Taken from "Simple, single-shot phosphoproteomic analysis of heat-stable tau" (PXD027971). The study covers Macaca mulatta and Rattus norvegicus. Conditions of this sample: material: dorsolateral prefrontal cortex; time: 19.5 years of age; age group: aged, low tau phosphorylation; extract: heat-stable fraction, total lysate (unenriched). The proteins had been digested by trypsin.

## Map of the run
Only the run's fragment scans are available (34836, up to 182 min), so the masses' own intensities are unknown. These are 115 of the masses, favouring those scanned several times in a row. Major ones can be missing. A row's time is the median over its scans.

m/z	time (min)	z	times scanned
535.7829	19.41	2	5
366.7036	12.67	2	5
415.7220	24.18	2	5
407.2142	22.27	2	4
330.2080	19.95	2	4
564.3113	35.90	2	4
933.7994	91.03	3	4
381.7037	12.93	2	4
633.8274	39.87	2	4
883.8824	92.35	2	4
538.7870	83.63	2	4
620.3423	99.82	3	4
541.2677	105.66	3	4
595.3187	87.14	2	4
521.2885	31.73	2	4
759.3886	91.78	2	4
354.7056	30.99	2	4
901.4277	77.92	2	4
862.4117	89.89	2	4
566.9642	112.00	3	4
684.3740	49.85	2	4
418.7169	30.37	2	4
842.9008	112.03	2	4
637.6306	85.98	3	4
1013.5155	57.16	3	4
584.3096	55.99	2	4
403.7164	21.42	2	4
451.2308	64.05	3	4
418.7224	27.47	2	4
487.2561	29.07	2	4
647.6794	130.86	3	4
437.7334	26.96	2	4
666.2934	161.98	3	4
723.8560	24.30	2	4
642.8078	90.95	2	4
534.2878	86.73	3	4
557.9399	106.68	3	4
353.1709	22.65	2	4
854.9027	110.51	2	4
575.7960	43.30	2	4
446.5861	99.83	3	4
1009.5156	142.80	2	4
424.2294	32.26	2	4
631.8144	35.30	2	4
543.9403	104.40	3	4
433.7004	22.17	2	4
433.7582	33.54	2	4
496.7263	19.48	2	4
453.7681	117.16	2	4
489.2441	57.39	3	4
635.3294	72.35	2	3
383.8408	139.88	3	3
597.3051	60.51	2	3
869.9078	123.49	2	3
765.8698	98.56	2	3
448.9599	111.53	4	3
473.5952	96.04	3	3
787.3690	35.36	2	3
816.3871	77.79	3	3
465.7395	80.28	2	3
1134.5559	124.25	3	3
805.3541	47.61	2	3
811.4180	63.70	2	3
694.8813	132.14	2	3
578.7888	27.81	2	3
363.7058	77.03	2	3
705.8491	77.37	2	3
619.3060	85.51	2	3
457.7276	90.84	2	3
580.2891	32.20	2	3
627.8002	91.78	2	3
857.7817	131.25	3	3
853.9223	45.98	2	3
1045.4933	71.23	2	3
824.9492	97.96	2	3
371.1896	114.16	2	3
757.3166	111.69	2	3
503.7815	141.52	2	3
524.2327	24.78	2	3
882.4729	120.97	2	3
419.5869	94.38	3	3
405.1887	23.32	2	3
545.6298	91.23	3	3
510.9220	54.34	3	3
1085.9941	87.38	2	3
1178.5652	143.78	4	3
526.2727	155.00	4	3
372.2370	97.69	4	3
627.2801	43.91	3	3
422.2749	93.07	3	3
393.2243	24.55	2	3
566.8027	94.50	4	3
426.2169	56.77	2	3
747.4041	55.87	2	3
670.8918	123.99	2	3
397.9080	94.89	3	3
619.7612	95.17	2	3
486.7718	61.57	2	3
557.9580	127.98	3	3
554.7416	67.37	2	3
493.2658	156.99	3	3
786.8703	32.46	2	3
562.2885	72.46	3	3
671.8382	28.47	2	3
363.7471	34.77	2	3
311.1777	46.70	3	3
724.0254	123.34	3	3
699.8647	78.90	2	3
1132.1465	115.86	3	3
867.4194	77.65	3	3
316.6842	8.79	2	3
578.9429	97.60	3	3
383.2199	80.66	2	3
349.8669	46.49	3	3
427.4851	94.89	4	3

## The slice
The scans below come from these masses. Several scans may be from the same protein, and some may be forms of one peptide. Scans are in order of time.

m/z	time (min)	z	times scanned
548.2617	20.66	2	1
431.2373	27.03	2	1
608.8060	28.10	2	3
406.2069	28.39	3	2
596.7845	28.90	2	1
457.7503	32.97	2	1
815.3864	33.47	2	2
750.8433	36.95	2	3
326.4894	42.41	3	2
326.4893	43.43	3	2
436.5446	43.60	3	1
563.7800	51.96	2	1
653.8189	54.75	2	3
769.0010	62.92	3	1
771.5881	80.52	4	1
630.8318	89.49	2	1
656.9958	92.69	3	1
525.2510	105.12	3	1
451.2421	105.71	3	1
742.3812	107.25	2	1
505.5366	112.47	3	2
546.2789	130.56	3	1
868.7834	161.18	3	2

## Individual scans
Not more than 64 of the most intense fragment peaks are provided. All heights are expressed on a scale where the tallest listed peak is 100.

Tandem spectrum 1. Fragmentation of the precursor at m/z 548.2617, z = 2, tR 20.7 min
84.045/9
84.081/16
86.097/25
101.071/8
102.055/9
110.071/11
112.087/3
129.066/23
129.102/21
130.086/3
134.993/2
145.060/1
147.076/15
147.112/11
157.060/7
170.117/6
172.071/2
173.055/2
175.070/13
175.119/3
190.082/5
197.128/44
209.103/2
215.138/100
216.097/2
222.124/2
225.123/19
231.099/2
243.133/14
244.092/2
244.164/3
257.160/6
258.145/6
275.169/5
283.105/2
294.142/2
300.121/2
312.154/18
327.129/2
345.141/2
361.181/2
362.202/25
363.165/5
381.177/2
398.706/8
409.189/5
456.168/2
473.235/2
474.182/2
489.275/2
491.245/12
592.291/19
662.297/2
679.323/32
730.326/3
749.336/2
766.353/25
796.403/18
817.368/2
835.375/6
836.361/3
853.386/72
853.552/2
Possible peptides:
1) EISSSTESQK (99%)
Fragment annotation:
  147.112 y1 +K
  275.169 y2 +Q
  362.202 y3 +S
  491.245 y4 +E
  592.291 y5 +T
  679.323 y6 +S
  766.353 y7 +S
  853.386 y8 +S
  243.133 b2 +EI
  129.102 y1-H2O
  130.086 y1-NH3
  257.160 y2-H2O
  258.145 y2-NH3
  473.235 y4-H2O
  662.297 y6-NH3
  835.375 y8-H2O
  836.361 y8-NH3
  225.123 b2-H2O
  312.154 b3-H2O
  102.055 a1
  215.138 a2
  147.076 int(SS-CO)
  157.060 int(SS-H2O)
  175.070 int(SS)
  216.097 int(SQ)
  231.099 int(TE)
  327.129 int(ESQ-H2O)
  345.141 int(ESQ)
  84.045 imm. E-H2O
  84.081 imm. K-NH3
  86.097 imm. L/I
  101.071 imm. Q

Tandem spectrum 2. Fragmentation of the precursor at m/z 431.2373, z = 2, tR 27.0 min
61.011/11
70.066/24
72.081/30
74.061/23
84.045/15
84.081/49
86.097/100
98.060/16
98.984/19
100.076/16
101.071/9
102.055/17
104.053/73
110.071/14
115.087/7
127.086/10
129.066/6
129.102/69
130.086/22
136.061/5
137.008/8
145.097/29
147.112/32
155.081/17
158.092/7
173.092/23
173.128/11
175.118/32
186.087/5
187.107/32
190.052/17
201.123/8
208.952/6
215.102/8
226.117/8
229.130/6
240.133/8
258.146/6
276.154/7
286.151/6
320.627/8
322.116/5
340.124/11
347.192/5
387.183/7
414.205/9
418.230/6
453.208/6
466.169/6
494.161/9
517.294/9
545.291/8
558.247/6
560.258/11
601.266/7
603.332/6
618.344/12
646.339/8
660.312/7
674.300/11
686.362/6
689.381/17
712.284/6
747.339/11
Possible peptides:
1) ATATLQEK (99%)
Fragment annotation:
  147.112 y1 +K
  276.154 y2 +E
  517.294 y4 +LQ
  618.344 y5 +T
  689.381 y6 +A
  173.092 b2 +AT
  129.102 y1-H2O
  130.086 y1-NH3
  258.146 y2-H2O
  387.183 y3-NH3
  155.081 b2-H2O
  226.117 b3-H2O
  145.097 a2
  74.061 imm. T
  84.045 imm. E-H2O
  84.081 imm. K-NH3
  86.097 imm. L/I
  101.071 imm. Q
  102.055 imm. E

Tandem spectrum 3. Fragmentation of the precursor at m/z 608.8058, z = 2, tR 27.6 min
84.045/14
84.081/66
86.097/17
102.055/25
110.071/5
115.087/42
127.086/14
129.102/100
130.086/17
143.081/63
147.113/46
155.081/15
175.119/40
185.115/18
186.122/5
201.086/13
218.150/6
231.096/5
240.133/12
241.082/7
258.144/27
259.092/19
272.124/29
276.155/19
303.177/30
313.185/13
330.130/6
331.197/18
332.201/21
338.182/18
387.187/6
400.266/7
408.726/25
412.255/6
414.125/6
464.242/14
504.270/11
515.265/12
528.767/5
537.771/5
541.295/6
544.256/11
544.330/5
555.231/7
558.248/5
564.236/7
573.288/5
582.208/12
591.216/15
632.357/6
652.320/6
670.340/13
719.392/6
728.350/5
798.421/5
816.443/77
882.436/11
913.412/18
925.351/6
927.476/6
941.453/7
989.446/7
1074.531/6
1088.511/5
Possible peptides:
1) AAEEPSKVEEK (99%)
Fragment annotation:
  147.113 y1 +K
  276.155 y2 +E
  504.270 y4 +VE
  632.357 y5 +K
  719.392 y6 +S
  816.443 y7 +P
  408.726 y7^2
  1074.531 y9 +EE
  537.771 y9^2
  573.288 y10^2 +A
  143.081 b2 +AA
  272.124 b3 +E
  941.453 b9
  129.102 y1-H2O
  130.086 y1-NH3
  258.144 y2-H2O
  387.187 y3-H2O
  927.476 y8-H2O
  464.242 y8-H2O^2
  528.767 y9-H2O^2
  115.087 a2
  313.185 int(PSK)
  330.130 int(AEE)
  412.255 int(PSKV)
  541.295 int(PSKVE)
  670.340 int(PSKVEE)
  84.045 imm. E-H2O
  84.081 imm. K-NH3
  102.055 imm. E

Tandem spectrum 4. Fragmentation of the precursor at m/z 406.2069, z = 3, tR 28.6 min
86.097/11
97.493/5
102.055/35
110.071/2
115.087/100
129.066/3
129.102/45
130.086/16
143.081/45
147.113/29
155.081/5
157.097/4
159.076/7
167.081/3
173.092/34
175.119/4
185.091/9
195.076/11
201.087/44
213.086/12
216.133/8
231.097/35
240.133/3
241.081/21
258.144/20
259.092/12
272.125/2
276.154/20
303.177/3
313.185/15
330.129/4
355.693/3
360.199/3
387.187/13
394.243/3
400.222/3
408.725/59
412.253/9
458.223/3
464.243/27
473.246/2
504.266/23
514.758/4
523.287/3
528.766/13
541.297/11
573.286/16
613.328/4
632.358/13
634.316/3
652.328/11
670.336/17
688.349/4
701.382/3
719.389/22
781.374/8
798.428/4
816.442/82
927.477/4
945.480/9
The same neutral mass as scan 3, in a different charge state. Recurring here: scan 3's y1, y2, y4, y5, y6, y7, y7^2 and y10^2.
Possible peptides:
1) AAEEPSKVEEK (99%)
Fragment annotation:
  147.113 y1 +K
  276.154 y2 +E
  504.266 y4 +VE
  632.358 y5 +K
  719.389 y6 +S
  360.199 y6^2
  816.442 y7 +P
  408.725 y7^2
  945.480 y8 +E
  473.246 y8^2
  573.286 y10^2 +AE
  143.081 b2 +AA
  272.125 b3 +E
  129.102 y1-H2O
  130.086 y1-NH3
  258.144 y2-H2O
  387.187 y3-H2O
  701.382 y6-H2O
  798.428 y7-H2O
  927.477 y8-H2O
  464.243 y8-H2O^2
  528.766 y9-H2O^2
  115.087 a2
  157.097 int(PS-CO)
  167.081 int(PS-H2O)
  173.092 int(AE-CO)
  185.091 int(PS)
  201.087 int(AE)
  216.133 int(SK)
  231.097 int(EE-CO)
  241.081 int(EE-H2O)
  259.092 int(EE)
  313.185 int(PSK)
  330.129 int(AEE)
  412.253 int(PSKV)
  541.297 int(PSKVE)
  670.336 int(PSKVEE)
  102.055 imm. E

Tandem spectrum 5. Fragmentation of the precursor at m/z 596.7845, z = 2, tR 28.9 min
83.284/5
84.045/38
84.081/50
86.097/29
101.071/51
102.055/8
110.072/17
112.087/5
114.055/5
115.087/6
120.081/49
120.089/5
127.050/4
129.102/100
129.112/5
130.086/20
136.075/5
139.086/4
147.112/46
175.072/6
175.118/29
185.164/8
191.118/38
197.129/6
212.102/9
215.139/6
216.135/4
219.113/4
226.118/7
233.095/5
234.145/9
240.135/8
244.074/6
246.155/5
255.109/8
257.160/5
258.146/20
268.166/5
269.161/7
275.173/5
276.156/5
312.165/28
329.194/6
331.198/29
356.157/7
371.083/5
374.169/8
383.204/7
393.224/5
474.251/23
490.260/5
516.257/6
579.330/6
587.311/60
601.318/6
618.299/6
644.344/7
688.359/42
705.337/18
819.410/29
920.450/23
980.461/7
Possible peptides:
1) GSQTMTPSGAQK (99%)
Fragment annotation:
  147.112 y1 +K
  275.173 y2 +Q
  490.260 y5 +SGA
  587.311 y6 +P
  688.359 y7 +T
  819.410 y8 +M
  920.450 y9 +T
  374.169 b4
  129.102 y1-H2O
  130.086 y1-NH3
  257.160 y2-H2O
  258.146 y2-NH3
  127.050 b2-H2O
  255.109 b3-H2O
  356.157 b4-H2O
  84.045 imm. Q-NH3
  84.081 imm. K-NH3
  101.071 imm. Q

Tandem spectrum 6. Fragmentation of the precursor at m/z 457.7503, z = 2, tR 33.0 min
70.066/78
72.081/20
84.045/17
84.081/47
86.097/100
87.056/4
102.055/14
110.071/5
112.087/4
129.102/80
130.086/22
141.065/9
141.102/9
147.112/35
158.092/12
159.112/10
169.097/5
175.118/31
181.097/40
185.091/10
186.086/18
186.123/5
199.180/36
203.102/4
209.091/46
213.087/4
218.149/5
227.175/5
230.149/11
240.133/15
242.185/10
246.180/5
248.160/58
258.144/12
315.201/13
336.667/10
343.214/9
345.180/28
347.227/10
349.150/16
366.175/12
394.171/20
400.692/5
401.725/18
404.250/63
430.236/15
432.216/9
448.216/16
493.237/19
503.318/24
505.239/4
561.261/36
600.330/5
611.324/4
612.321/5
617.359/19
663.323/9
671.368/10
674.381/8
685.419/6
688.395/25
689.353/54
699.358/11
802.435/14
Possible peptides:
1) EPANVGVTK (99%)
Fragment annotation:
  147.112 y1 +K
  248.160 y2 +T
  347.227 y3 +V
  404.250 y4 +G
  503.318 y5 +V
  617.359 y6 +N
  688.395 y7 +A
  129.102 y1-H2O
  130.086 y1-NH3
  230.149 y2-H2O
  600.330 y6-NH3
  671.368 y7-NH3
  209.091 b2-H2O
  394.171 b4-H2O
  493.237 b5-H2O
  102.055 a1
  240.133 int(GVT-H2O)
  258.144 int(GVT)
  70.066 imm. P
  72.081 imm. V
  84.045 imm. E-H2O
  84.081 imm. K-NH3
  87.056 imm. N

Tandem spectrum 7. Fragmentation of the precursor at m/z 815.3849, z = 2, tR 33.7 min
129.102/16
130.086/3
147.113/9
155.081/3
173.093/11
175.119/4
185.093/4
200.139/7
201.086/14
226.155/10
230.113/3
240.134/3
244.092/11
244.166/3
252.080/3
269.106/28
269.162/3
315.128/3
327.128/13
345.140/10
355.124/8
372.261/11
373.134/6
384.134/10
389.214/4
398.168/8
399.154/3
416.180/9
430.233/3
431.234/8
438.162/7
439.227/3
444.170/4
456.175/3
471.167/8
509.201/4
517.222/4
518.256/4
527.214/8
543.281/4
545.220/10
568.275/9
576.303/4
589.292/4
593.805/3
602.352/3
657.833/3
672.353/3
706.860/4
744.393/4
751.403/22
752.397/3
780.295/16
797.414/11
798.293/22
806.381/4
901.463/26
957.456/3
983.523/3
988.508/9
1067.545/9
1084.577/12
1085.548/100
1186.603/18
Possible peptides:
1) AEDGATPSPSN[+0.9840]ETPKK (95%)
Fragment annotation:
  147.113 y1 +K
  372.261 y3 +PK
  602.352 y5 +ET
  901.463 y8 +PSN[+0.9840]
  988.508 y9 +S
  1085.548 y10 +P
  543.281 y10^2
  1186.603 y11 +T
  593.805 y11^2
  657.833 y13^2 +GA
  201.086 b2 +AE
  373.134 b4 +DG
  444.170 b5 +A
  545.220 b6 +T
  129.102 y1-H2O
  130.086 y1-NH3
  1067.545 y10-H2O
  355.124 b4-H2O
  527.214 b6-H2O
  173.093 a2
  345.140 a4
  416.180 a5
  517.222 a6
  806.381 precursor-H2O^2
  185.093 int(PS)
  226.155 int(PK)
  230.113 int(GAT)
  244.092 int(DGA)

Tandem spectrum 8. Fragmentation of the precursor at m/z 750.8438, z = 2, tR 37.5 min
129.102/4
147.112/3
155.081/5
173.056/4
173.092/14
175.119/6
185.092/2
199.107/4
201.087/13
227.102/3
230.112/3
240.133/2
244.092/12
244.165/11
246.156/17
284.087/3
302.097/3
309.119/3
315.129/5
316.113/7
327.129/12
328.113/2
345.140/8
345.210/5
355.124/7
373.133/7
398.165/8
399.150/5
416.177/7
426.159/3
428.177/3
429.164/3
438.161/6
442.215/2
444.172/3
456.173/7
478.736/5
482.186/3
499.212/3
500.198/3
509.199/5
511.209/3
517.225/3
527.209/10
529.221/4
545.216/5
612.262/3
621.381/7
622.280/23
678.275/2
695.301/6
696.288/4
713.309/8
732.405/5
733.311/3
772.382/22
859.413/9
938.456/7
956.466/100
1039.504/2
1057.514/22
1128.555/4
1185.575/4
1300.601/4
Compared with scan 7, this peptide measures about 129.08 Da lighter. Shared peaks include scan 7's b2, b4, b5, b6 and y1. Moved by the same mass, divided by the ion's charge: scan 7's y8 to 772.382 (y7 here), y9 to 859.413 (y8 here), y10 to 956.466 (y9 here), y10^2 to 478.736 (y9^2 here), y11 to 1057.514 (y10 here).
Possible peptides:
1) AEDGATPSPSNETPK (99%)
Fragment annotation:
  147.112 y1 +K
  244.165 y2 +P
  345.210 y3 +T
  772.382 y7
  859.413 y8 +S
  956.466 y9 +P
  478.736 y9^2
  1057.514 y10 +T
  1128.555 y11 +A
  1185.575 y12 +G
  1300.601 y13 +D
  201.087 b2 +AE
  316.113 b3 +D
  373.133 b4 +G
  444.172 b5 +A
  545.216 b6 +T
  129.102 y1-H2O
  938.456 y9-H2O
  1039.504 y10-H2O
  355.124 b4-H2O
  426.159 b5-H2O
  527.209 b6-H2O
  173.092 a2
  345.140 a4
  416.177 a5
  517.225 a6
  173.056 int(DG)
  185.092 int(PS)
  199.107 int(TP)
  230.112 int(GAT)
  244.092 int(NE)
  284.087 int(EDG-H2O)
  302.097 int(EDG)
  428.177 int(PSNE)
  529.221 int(PSNET)
  612.262 int(PSPSNE)

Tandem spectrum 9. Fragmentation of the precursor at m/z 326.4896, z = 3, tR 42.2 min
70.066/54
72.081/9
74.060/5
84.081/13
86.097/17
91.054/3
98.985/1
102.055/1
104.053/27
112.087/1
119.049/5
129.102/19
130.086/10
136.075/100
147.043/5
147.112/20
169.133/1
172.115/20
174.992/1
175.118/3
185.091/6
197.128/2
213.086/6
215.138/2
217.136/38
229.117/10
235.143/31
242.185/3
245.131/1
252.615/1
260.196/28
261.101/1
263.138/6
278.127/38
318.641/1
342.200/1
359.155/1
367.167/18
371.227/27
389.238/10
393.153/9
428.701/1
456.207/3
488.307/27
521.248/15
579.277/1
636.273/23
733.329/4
Possible peptides:
1) LVEDMENK (20%)
2) IDDEDELK isolated at M+1 (10%)
3) NRAMDENK (5%)
Different peptides fit this precursor.
Fragment annotation for the first candidate:
  147.112 y1 +K
  74.060 y1^2
  521.248 y4 +MEN
  636.273 y5 +D
  318.641 y5^2
  342.200 b3 +LVE
  129.102 y1-H2O
  130.086 y1-NH3
  252.615 y4-NH3^2
  72.081 imm. V
  84.081 imm. K-NH3
  86.097 imm. L/I
  102.055 imm. E
  104.053 imm. M

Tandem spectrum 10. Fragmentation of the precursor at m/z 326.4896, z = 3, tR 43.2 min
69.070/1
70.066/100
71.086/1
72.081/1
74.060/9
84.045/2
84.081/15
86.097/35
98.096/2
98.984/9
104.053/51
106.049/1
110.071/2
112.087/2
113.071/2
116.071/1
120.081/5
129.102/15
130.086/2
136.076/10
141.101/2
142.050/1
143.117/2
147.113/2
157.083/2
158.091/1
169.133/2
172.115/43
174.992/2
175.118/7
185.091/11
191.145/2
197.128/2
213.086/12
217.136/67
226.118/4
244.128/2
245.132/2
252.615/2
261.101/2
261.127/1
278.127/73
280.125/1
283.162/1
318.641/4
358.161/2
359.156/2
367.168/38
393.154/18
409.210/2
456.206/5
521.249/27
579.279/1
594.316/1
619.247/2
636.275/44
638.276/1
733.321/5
Possible peptides:
1) LVEDMENK (40%)
Fragment annotation:
  147.113 y1 +K
  74.060 y1^2
  521.249 y4 +MEN
  261.127 y4^2
  636.275 y5 +D
  318.641 y5^2
  130.086 y1-NH3
  244.128 y2-NH3
  252.615 y4-NH3^2
  619.247 y5-NH3
  72.081 imm. V
  84.045 imm. E-H2O
  84.081 imm. K-NH3
  86.097 imm. L/I
  104.053 imm. M

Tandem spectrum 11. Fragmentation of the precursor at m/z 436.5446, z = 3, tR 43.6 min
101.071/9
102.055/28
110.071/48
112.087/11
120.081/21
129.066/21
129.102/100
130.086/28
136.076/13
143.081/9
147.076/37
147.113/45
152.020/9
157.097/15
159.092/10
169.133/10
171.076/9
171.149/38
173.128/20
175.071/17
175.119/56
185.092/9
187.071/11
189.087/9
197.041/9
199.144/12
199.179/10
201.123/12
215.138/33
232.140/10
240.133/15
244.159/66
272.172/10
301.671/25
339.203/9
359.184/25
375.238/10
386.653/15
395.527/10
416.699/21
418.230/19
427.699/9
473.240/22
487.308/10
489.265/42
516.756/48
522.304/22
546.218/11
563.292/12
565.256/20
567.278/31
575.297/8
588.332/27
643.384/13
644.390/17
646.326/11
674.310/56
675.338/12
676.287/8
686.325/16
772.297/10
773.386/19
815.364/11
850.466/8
Possible peptides:
1) SSTSIDDDVGRR (99%)
Fragment annotation:
  175.119 y1 +R
  487.308 y4 +VGR
  244.159 y4^2
  301.671 y5^2 +D
  359.184 y6^2 +D
  416.699 y7^2 +D
  473.240 y8^2 +I
  516.756 y9^2 +S
  567.278 y10^2 +T
  175.071 b2 +SS
  815.364 y7-NH3
  147.076 a2
  112.087 imm. R-NH3

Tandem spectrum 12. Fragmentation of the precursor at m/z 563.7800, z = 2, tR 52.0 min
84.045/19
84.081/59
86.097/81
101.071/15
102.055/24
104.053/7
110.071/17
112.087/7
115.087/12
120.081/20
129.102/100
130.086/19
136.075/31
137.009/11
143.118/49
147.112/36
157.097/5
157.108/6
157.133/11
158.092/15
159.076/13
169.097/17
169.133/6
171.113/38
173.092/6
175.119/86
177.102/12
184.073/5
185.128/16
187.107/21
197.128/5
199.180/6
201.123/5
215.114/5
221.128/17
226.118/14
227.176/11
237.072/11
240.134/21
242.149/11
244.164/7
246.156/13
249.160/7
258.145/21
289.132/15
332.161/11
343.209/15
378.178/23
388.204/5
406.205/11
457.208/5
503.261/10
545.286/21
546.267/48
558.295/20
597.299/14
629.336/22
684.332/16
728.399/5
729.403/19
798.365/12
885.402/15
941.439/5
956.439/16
Possible peptides:
1) GLASNSTFSSR (99%)
Fragment annotation:
  175.119 y1 +R
  597.299 y5
  684.332 y6 +S
  798.365 y7 +N
  885.402 y8 +S
  956.439 y9 +A
  171.113 b2 +GL
  242.149 b3 +A
  157.108 y1-H2O
  158.092 y1-NH3
  143.118 a2
  86.097 imm. L/I
  112.087 imm. R-NH3
  120.081 imm. F

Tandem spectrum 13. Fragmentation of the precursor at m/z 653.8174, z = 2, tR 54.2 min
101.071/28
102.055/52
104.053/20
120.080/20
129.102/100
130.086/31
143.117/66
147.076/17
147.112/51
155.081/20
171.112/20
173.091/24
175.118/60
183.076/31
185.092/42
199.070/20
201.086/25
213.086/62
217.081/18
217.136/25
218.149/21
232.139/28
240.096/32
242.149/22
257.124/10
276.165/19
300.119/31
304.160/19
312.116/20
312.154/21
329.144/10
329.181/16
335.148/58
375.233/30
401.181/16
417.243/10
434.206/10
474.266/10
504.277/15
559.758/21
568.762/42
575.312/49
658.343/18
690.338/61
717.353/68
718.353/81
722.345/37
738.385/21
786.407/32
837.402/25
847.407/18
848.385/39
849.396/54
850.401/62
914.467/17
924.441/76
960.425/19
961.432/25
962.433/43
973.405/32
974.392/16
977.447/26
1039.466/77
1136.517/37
Possible peptides:
1) AVPDSFSEQQAK (99%)
Fragment annotation:
  147.112 y1 +K
  218.149 y2 +A
  474.266 y4 +QQ
  690.338 y6 +SE
  837.402 y7 +F
  924.441 y8 +S
  1039.466 y9 +D
  1136.517 y10 +P
  568.762 y10^2
  171.112 b2 +AV
  129.102 y1-H2O
  130.086 y1-NH3
  329.181 y3-NH3
  559.758 y10-H2O^2
  143.117 a2
  300.119 int(PDS)
  312.154 int(VPD)
  101.071 imm. Q
  102.055 imm. E
  120.080 imm. F

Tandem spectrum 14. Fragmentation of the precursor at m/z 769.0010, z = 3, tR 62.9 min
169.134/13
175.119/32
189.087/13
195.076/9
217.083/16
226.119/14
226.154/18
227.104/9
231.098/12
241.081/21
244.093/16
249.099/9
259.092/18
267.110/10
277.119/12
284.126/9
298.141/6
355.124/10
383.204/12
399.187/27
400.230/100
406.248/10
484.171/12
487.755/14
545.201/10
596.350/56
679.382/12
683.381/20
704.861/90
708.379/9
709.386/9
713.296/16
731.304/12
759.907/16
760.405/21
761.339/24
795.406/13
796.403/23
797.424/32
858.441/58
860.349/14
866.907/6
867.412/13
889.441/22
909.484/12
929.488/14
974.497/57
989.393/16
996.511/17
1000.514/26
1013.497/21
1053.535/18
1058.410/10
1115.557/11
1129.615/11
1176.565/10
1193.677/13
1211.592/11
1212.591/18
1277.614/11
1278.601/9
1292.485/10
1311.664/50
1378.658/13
Possible peptides:
1) EHYDSVEESSESENSPVPQR (99%)
Fragment annotation:
  175.119 y1 +R
  400.230 y3 +PQ
  596.350 y5 +PV
  683.381 y6 +S
  797.424 y7 +N
  1013.497 y9 +SE
  267.110 b2 +EH
  545.201 b4 +YD
  731.304 b6 +SV
  860.349 b7 +E
  989.393 b8 +E
  1292.485 b11 +SSE
  383.204 y3-NH3
  249.099 b2-H2O
  713.296 b6-H2O
  1058.410 b9-H2O
Likely interfering peptide: KPPVDAAPGGGSGALSR (2+, m/z 768.91): b2 226.154, b7 679.382, y10 858.441, y12 1000.514, y15 1311.664

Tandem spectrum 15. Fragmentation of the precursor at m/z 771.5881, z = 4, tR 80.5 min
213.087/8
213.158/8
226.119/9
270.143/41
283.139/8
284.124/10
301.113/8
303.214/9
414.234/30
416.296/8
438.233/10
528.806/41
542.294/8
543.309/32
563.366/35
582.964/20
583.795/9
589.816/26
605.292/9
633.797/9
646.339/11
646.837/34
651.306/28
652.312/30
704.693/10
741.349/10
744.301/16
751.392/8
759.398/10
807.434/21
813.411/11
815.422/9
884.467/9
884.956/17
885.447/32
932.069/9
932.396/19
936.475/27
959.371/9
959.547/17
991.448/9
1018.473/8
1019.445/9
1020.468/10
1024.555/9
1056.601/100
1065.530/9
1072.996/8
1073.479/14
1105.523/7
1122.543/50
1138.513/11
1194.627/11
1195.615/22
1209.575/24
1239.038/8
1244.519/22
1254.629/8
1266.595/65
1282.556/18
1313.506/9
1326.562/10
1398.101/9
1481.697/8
Possible peptides:
1) TSVGSSSSDEYKQ[+0.9840]EDSQGSGEEEDFIRK isolated at M+1 (85%)
Fragment annotation:
  303.214 y2 +RK
  416.296 y3 +I
  563.366 y4 +F
  807.434 y6 +ED
  936.475 y7 +E
  1065.530 y8 +E
  1122.543 y9 +G
  1209.575 y10 +S
  605.292 y10^2
  1266.595 y11 +G
  633.797 y11^2
  1481.697 y13 +SQ
  741.349 y13^2
  1073.479 y18^2
  1239.038 y21^2 +SDE
  1282.556 y22^2 +S
  1398.101 y25^2 +GSS
  932.396 y25^3
  1105.523 y9-NH3
  270.143 b3-H2O

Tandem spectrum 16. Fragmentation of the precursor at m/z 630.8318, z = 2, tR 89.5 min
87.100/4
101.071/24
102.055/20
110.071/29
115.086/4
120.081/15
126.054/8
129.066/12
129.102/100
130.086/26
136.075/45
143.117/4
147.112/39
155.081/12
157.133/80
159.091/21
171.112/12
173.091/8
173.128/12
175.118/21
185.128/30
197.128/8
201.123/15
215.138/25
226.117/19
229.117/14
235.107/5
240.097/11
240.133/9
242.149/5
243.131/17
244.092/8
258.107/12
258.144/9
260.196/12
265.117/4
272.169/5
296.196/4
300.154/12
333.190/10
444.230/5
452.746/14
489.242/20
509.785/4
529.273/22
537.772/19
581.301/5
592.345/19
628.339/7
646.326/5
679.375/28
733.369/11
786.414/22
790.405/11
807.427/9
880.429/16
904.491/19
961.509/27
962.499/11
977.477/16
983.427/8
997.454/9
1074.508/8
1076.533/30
Possible peptides:
1) ALDGPQSGFQLK (99%)
Fragment annotation:
  147.112 y1 +K
  260.196 y2 +L
  592.345 y5 +GFQ
  679.375 y6 +S
  807.427 y7 +Q
  904.491 y8 +P
  452.746 y8^2
  961.509 y9 +G
  1076.533 y10 +D
  185.128 b2 +AL
  300.154 b3 +D
  129.102 y1-H2O
  130.086 y1-NH3
  790.405 y7-NH3
  444.230 y8-NH3^2
  157.133 a2
  101.071 imm. Q
  120.081 imm. F

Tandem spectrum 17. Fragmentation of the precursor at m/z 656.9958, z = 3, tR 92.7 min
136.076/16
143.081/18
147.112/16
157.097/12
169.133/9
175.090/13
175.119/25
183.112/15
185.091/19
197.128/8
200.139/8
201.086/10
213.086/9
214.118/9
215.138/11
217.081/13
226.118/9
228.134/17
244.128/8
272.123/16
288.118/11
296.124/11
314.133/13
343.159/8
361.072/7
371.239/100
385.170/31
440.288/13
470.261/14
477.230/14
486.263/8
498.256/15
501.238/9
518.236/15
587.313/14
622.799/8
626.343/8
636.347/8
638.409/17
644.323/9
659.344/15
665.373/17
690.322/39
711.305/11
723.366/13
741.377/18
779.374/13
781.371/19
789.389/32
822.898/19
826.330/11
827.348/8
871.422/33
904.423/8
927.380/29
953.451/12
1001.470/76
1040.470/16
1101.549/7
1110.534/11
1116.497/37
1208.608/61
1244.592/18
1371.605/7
Possible peptides:
1) GAVPSEALKDPDVCTDPVR (99%)
Fragment annotation:
  175.119 y1 +R
  371.239 y3 +PV
  486.263 y4 +D
  587.313 y5 +T
  690.322 y6 +C
  789.389 y7 +V
  904.423 y8 +D
  1001.470 y9 +P
  501.238 y9^2
  1116.497 y10 +D
  1244.592 y11 +K
  622.799 y11^2
  779.374 y14^2 +EAL
  822.898 y15^2 +S
  871.422 y16^2 +P
  228.134 b3 +GAV
  200.139 a3
  157.097 int(PS-CO)
  169.133 int(VP-CO)
  185.091 int(PS)
  197.128 int(VP)
  201.086 int(EA)
  213.086 int(DP)
  217.081 int(SE)
  244.128 int(KD)
  288.118 int(SEA)
  296.124 int(PSE-H2O)
  314.133 int(PSE)
  385.170 int(PSEA)
  498.256 int(PSEAL)

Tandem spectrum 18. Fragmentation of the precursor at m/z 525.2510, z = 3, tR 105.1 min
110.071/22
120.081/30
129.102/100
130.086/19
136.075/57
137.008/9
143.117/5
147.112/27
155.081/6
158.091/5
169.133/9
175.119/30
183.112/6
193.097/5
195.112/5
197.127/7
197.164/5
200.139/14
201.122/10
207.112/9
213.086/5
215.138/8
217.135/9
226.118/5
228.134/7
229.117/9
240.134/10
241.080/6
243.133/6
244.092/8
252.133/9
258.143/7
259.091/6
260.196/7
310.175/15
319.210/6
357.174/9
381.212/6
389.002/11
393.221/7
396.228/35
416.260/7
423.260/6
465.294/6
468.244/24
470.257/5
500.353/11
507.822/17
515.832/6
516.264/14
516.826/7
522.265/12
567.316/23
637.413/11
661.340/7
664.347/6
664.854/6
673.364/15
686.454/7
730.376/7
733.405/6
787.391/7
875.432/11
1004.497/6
Possible peptides:
1) QDILDDSGYVSAYK (99%)
Fragment annotation:
  147.112 y1 +K
  310.175 y2 +Y
  381.212 y3 +A
  468.244 y4 +S
  567.316 y5 +V
  730.376 y6 +Y
  787.391 y7 +G
  244.092 b2 +QD
  357.174 b3 +I
  470.257 b4 +L
  129.102 y1-H2O
  130.086 y1-NH3
  240.134 int(VSA-H2O)
  258.143 int(VSA)
  136.075 imm. Y

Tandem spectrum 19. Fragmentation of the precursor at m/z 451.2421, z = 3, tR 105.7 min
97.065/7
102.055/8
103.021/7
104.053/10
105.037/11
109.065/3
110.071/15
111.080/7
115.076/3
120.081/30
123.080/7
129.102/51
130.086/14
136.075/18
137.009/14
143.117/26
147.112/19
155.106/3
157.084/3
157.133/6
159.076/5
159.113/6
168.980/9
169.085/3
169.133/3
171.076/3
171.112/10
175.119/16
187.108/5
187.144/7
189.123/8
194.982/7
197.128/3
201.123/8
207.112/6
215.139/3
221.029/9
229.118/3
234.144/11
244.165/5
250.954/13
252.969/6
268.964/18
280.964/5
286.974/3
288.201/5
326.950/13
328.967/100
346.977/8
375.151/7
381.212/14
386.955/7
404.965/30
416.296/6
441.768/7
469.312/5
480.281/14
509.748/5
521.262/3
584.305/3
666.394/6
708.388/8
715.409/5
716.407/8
Possible peptides:
1) AVTGTDVDIVFSK (99%)
Fragment annotation:
  147.112 y1 +K
  234.144 y2 +S
  381.212 y3 +F
  480.281 y4 +V
  708.388 y6 +DI
  171.112 b2 +AV
  129.102 y1-H2O
  130.086 y1-NH3
  143.117 a2
  244.165 a3
  375.151 int(TGTD)
  120.081 imm. F

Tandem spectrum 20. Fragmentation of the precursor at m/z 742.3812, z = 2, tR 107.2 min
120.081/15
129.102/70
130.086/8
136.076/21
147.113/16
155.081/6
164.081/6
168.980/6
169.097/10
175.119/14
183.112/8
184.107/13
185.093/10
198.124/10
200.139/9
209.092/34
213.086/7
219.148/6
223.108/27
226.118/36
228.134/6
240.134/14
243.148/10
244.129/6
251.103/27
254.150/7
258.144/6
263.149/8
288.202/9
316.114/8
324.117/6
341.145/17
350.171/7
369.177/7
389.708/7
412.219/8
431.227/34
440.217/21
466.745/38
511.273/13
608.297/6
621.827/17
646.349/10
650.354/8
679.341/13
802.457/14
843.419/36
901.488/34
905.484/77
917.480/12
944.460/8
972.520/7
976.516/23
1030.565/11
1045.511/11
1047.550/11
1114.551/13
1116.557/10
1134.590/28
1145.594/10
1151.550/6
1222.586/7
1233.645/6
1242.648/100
Possible peptides:
1) SYVSAAPSAFQSLR (99%)
Fragment annotation:
  175.119 y1 +R
  288.202 y2 +L
  650.354 y5 +FQS
  905.484 y8 +PSA
  976.516 y9 +A
  1047.550 y10 +A
  1134.590 y11 +S
  1233.645 y12 +V
  251.103 b2 +SY
  350.171 b3 +V
  223.108 a2
  240.134 int(AAP)
  258.144 int(VSA)
  120.081 imm. F
  136.076 imm. Y

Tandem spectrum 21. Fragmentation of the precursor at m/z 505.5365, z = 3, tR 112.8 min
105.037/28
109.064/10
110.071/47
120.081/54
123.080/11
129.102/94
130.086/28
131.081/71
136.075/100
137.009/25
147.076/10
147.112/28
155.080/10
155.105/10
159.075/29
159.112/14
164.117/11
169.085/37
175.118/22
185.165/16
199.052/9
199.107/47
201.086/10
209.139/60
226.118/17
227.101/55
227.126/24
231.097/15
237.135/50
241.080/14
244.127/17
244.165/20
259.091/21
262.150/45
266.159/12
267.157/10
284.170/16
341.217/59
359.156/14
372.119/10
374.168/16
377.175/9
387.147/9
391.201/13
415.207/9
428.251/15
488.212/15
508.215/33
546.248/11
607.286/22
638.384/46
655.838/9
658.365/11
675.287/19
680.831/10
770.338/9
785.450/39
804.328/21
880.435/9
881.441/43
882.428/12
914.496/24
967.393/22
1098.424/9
Possible peptides:
1) SAEEMYEEMMHK (99%)
Fragment annotation:
  147.112 y1 +K
  284.170 y2 +H
  415.207 y3 +M
  546.248 y4 +M
  675.287 y5 +E
  804.328 y6 +E
  967.393 y7 +Y
  1098.424 y8 +M
  159.075 b2 +SA
  129.102 y1-H2O
  130.086 y1-NH3
  266.159 y2-H2O
  131.081 a2
  110.071 imm. H
  136.075 imm. Y

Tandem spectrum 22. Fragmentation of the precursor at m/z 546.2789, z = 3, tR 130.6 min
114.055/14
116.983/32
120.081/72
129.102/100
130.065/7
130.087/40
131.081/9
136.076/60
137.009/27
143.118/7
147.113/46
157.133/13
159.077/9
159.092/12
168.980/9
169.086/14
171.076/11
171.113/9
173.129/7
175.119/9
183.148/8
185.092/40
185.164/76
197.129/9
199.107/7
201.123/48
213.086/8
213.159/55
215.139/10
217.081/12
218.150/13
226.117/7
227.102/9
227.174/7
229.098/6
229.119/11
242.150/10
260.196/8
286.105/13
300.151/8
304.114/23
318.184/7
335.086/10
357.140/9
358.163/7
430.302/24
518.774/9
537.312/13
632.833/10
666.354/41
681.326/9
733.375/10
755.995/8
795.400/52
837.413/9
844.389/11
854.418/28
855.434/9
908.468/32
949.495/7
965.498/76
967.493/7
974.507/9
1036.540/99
Possible peptides:
1) [+42.0106]-AASTDIAGLEESFRK (99%)
Fragment annotation:
  147.113 y1 +K
  537.312 y4 +SFR
  666.354 y5 +E
  795.400 y6 +E
  965.498 y8 +GL
  1036.540 y9 +A
  518.774 y9^2
  632.833 y11^2 +DI
  114.055 b1 +[+42.0106]-A
  185.092 b2 +A
  129.102 y1-H2O
  130.087 y1-NH3
  242.150 int(IAG)
  286.105 int(STD-H2O)
  304.114 int(STD)
  120.081 imm. F

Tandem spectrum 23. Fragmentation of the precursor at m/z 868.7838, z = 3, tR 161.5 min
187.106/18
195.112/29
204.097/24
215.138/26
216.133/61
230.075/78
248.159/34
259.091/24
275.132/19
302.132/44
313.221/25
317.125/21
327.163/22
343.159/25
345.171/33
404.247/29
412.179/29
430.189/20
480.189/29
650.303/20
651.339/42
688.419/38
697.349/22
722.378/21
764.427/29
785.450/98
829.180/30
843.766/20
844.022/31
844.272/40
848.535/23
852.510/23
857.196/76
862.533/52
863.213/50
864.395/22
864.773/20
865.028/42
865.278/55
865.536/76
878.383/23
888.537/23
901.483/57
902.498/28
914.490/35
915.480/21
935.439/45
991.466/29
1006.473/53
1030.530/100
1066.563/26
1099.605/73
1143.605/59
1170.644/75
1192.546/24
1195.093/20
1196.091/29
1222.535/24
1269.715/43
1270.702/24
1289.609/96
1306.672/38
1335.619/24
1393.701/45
Possible peptides:
1) SKEEAFDAICQLVAGKEPANVGVTK (99%)
Fragment annotation:
  248.159 y2 +TK
  404.247 y4 +GV
  785.450 y8
  914.490 y9 +E
  1099.605 y11 +GK
  1170.644 y12 +A
  1269.715 y13 +V
  1030.530 y20^2
  1195.093 y23^2 +EEA
  216.133 b2 +SK
  345.171 b3 +E
  878.383 b8
  991.466 b9 +I
  1222.535 b11 +CQ
  1335.619 b12 +L
  327.163 b3-H2O
  412.179 int(EPAN)

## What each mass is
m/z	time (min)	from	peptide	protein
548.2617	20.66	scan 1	EISSSTESQK	PCLO
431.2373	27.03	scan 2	ATATLQEK	Ankyrin-3 (G7N2F0)
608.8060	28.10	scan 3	AAEEPSKVEEK	MARCKS
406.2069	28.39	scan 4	AAEEPSKVEEK	MARCKS
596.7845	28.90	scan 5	GSQTMTPSGAQK	PCLO
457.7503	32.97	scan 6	EPANVGVTK	TPPP3
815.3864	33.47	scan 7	AEDGATPSPSN[+0.9840]ETPKK	MARCKS
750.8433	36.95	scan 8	AEDGATPSPSNETPK	MARCKS
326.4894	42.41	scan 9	LVEDMENK (only a guess)	Capzb, if the peptide is right
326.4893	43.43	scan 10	LVEDMENK (only a guess)	Capzb, if the peptide is right
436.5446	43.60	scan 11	SSTSIDDDVGRR	PCLO
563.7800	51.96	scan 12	GLASNSTFSSR	Ankyrin-3 (G7N2F0)
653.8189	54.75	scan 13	AVPDSFSEQQAK	Ankyrin-3 (G7N2F0)
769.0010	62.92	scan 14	EHYDSVEESSESENSPVPQR	PCLO
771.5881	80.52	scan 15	TSVGSSSSDEYKQ[+0.9840]EDSQGSGEEEDFIRK isolated at M+1	PCLO
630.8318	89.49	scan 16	ALDGPQSGFQLK	Ankyrin-3 (G7N2F0)
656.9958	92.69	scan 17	GAVPSEALKDPDVCTDPVR	MRPL54
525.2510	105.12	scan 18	QDILDDSGYVSAYK	TPPP3
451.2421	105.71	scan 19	AVTGTDVDIVFSK	TPPP3
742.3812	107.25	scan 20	SYVSAAPSAFQSLR	Ankyrin-3 (G7N2F0)
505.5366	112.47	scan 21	SAEEMYEEMMHK	PCLO
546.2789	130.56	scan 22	[+42.0106]-AASTDIAGLEESFRK	TPPP3
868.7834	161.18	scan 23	SKEEAFDAICQLVAGKEPANVGVTK	TPPP3

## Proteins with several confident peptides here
- Scans 1, 5, 11, 14, 15 and 21: 6 peptides of Protein piccolo (PCLO, F7HKA9). These scans cover residues 1486-1505, 1509-1536, 1562-1571, 1593-1604, 1891-1902 and 3685-3696 of its 5181 residues.
- Scans 2, 12, 13, 16 and 20: 5 peptides of Ankyrin-3 (EGK_19834, G7N2F0). These scans cover residues 1613-1623, 1737-1744, 1780-1793, 2700-2711 and 2820-2831 of its 4376 residues.
- Scans 3, 4, 7 and 8: 3 peptides of Myristoylated alanine-rich C-kinase substrate (MARCKS, A0A1D5Q102). These scans cover residues 137-152 and 256-266 of its 331 residues.
- Scans 6, 18, 19, 22 and 23: 5 peptides of Tubulin polymerization-promoting protein family member 3 (TPPP3, A0A5F8APG9). These scans cover residues 2-16, 49-61, 91-115 and 152-165 of its 176 residues.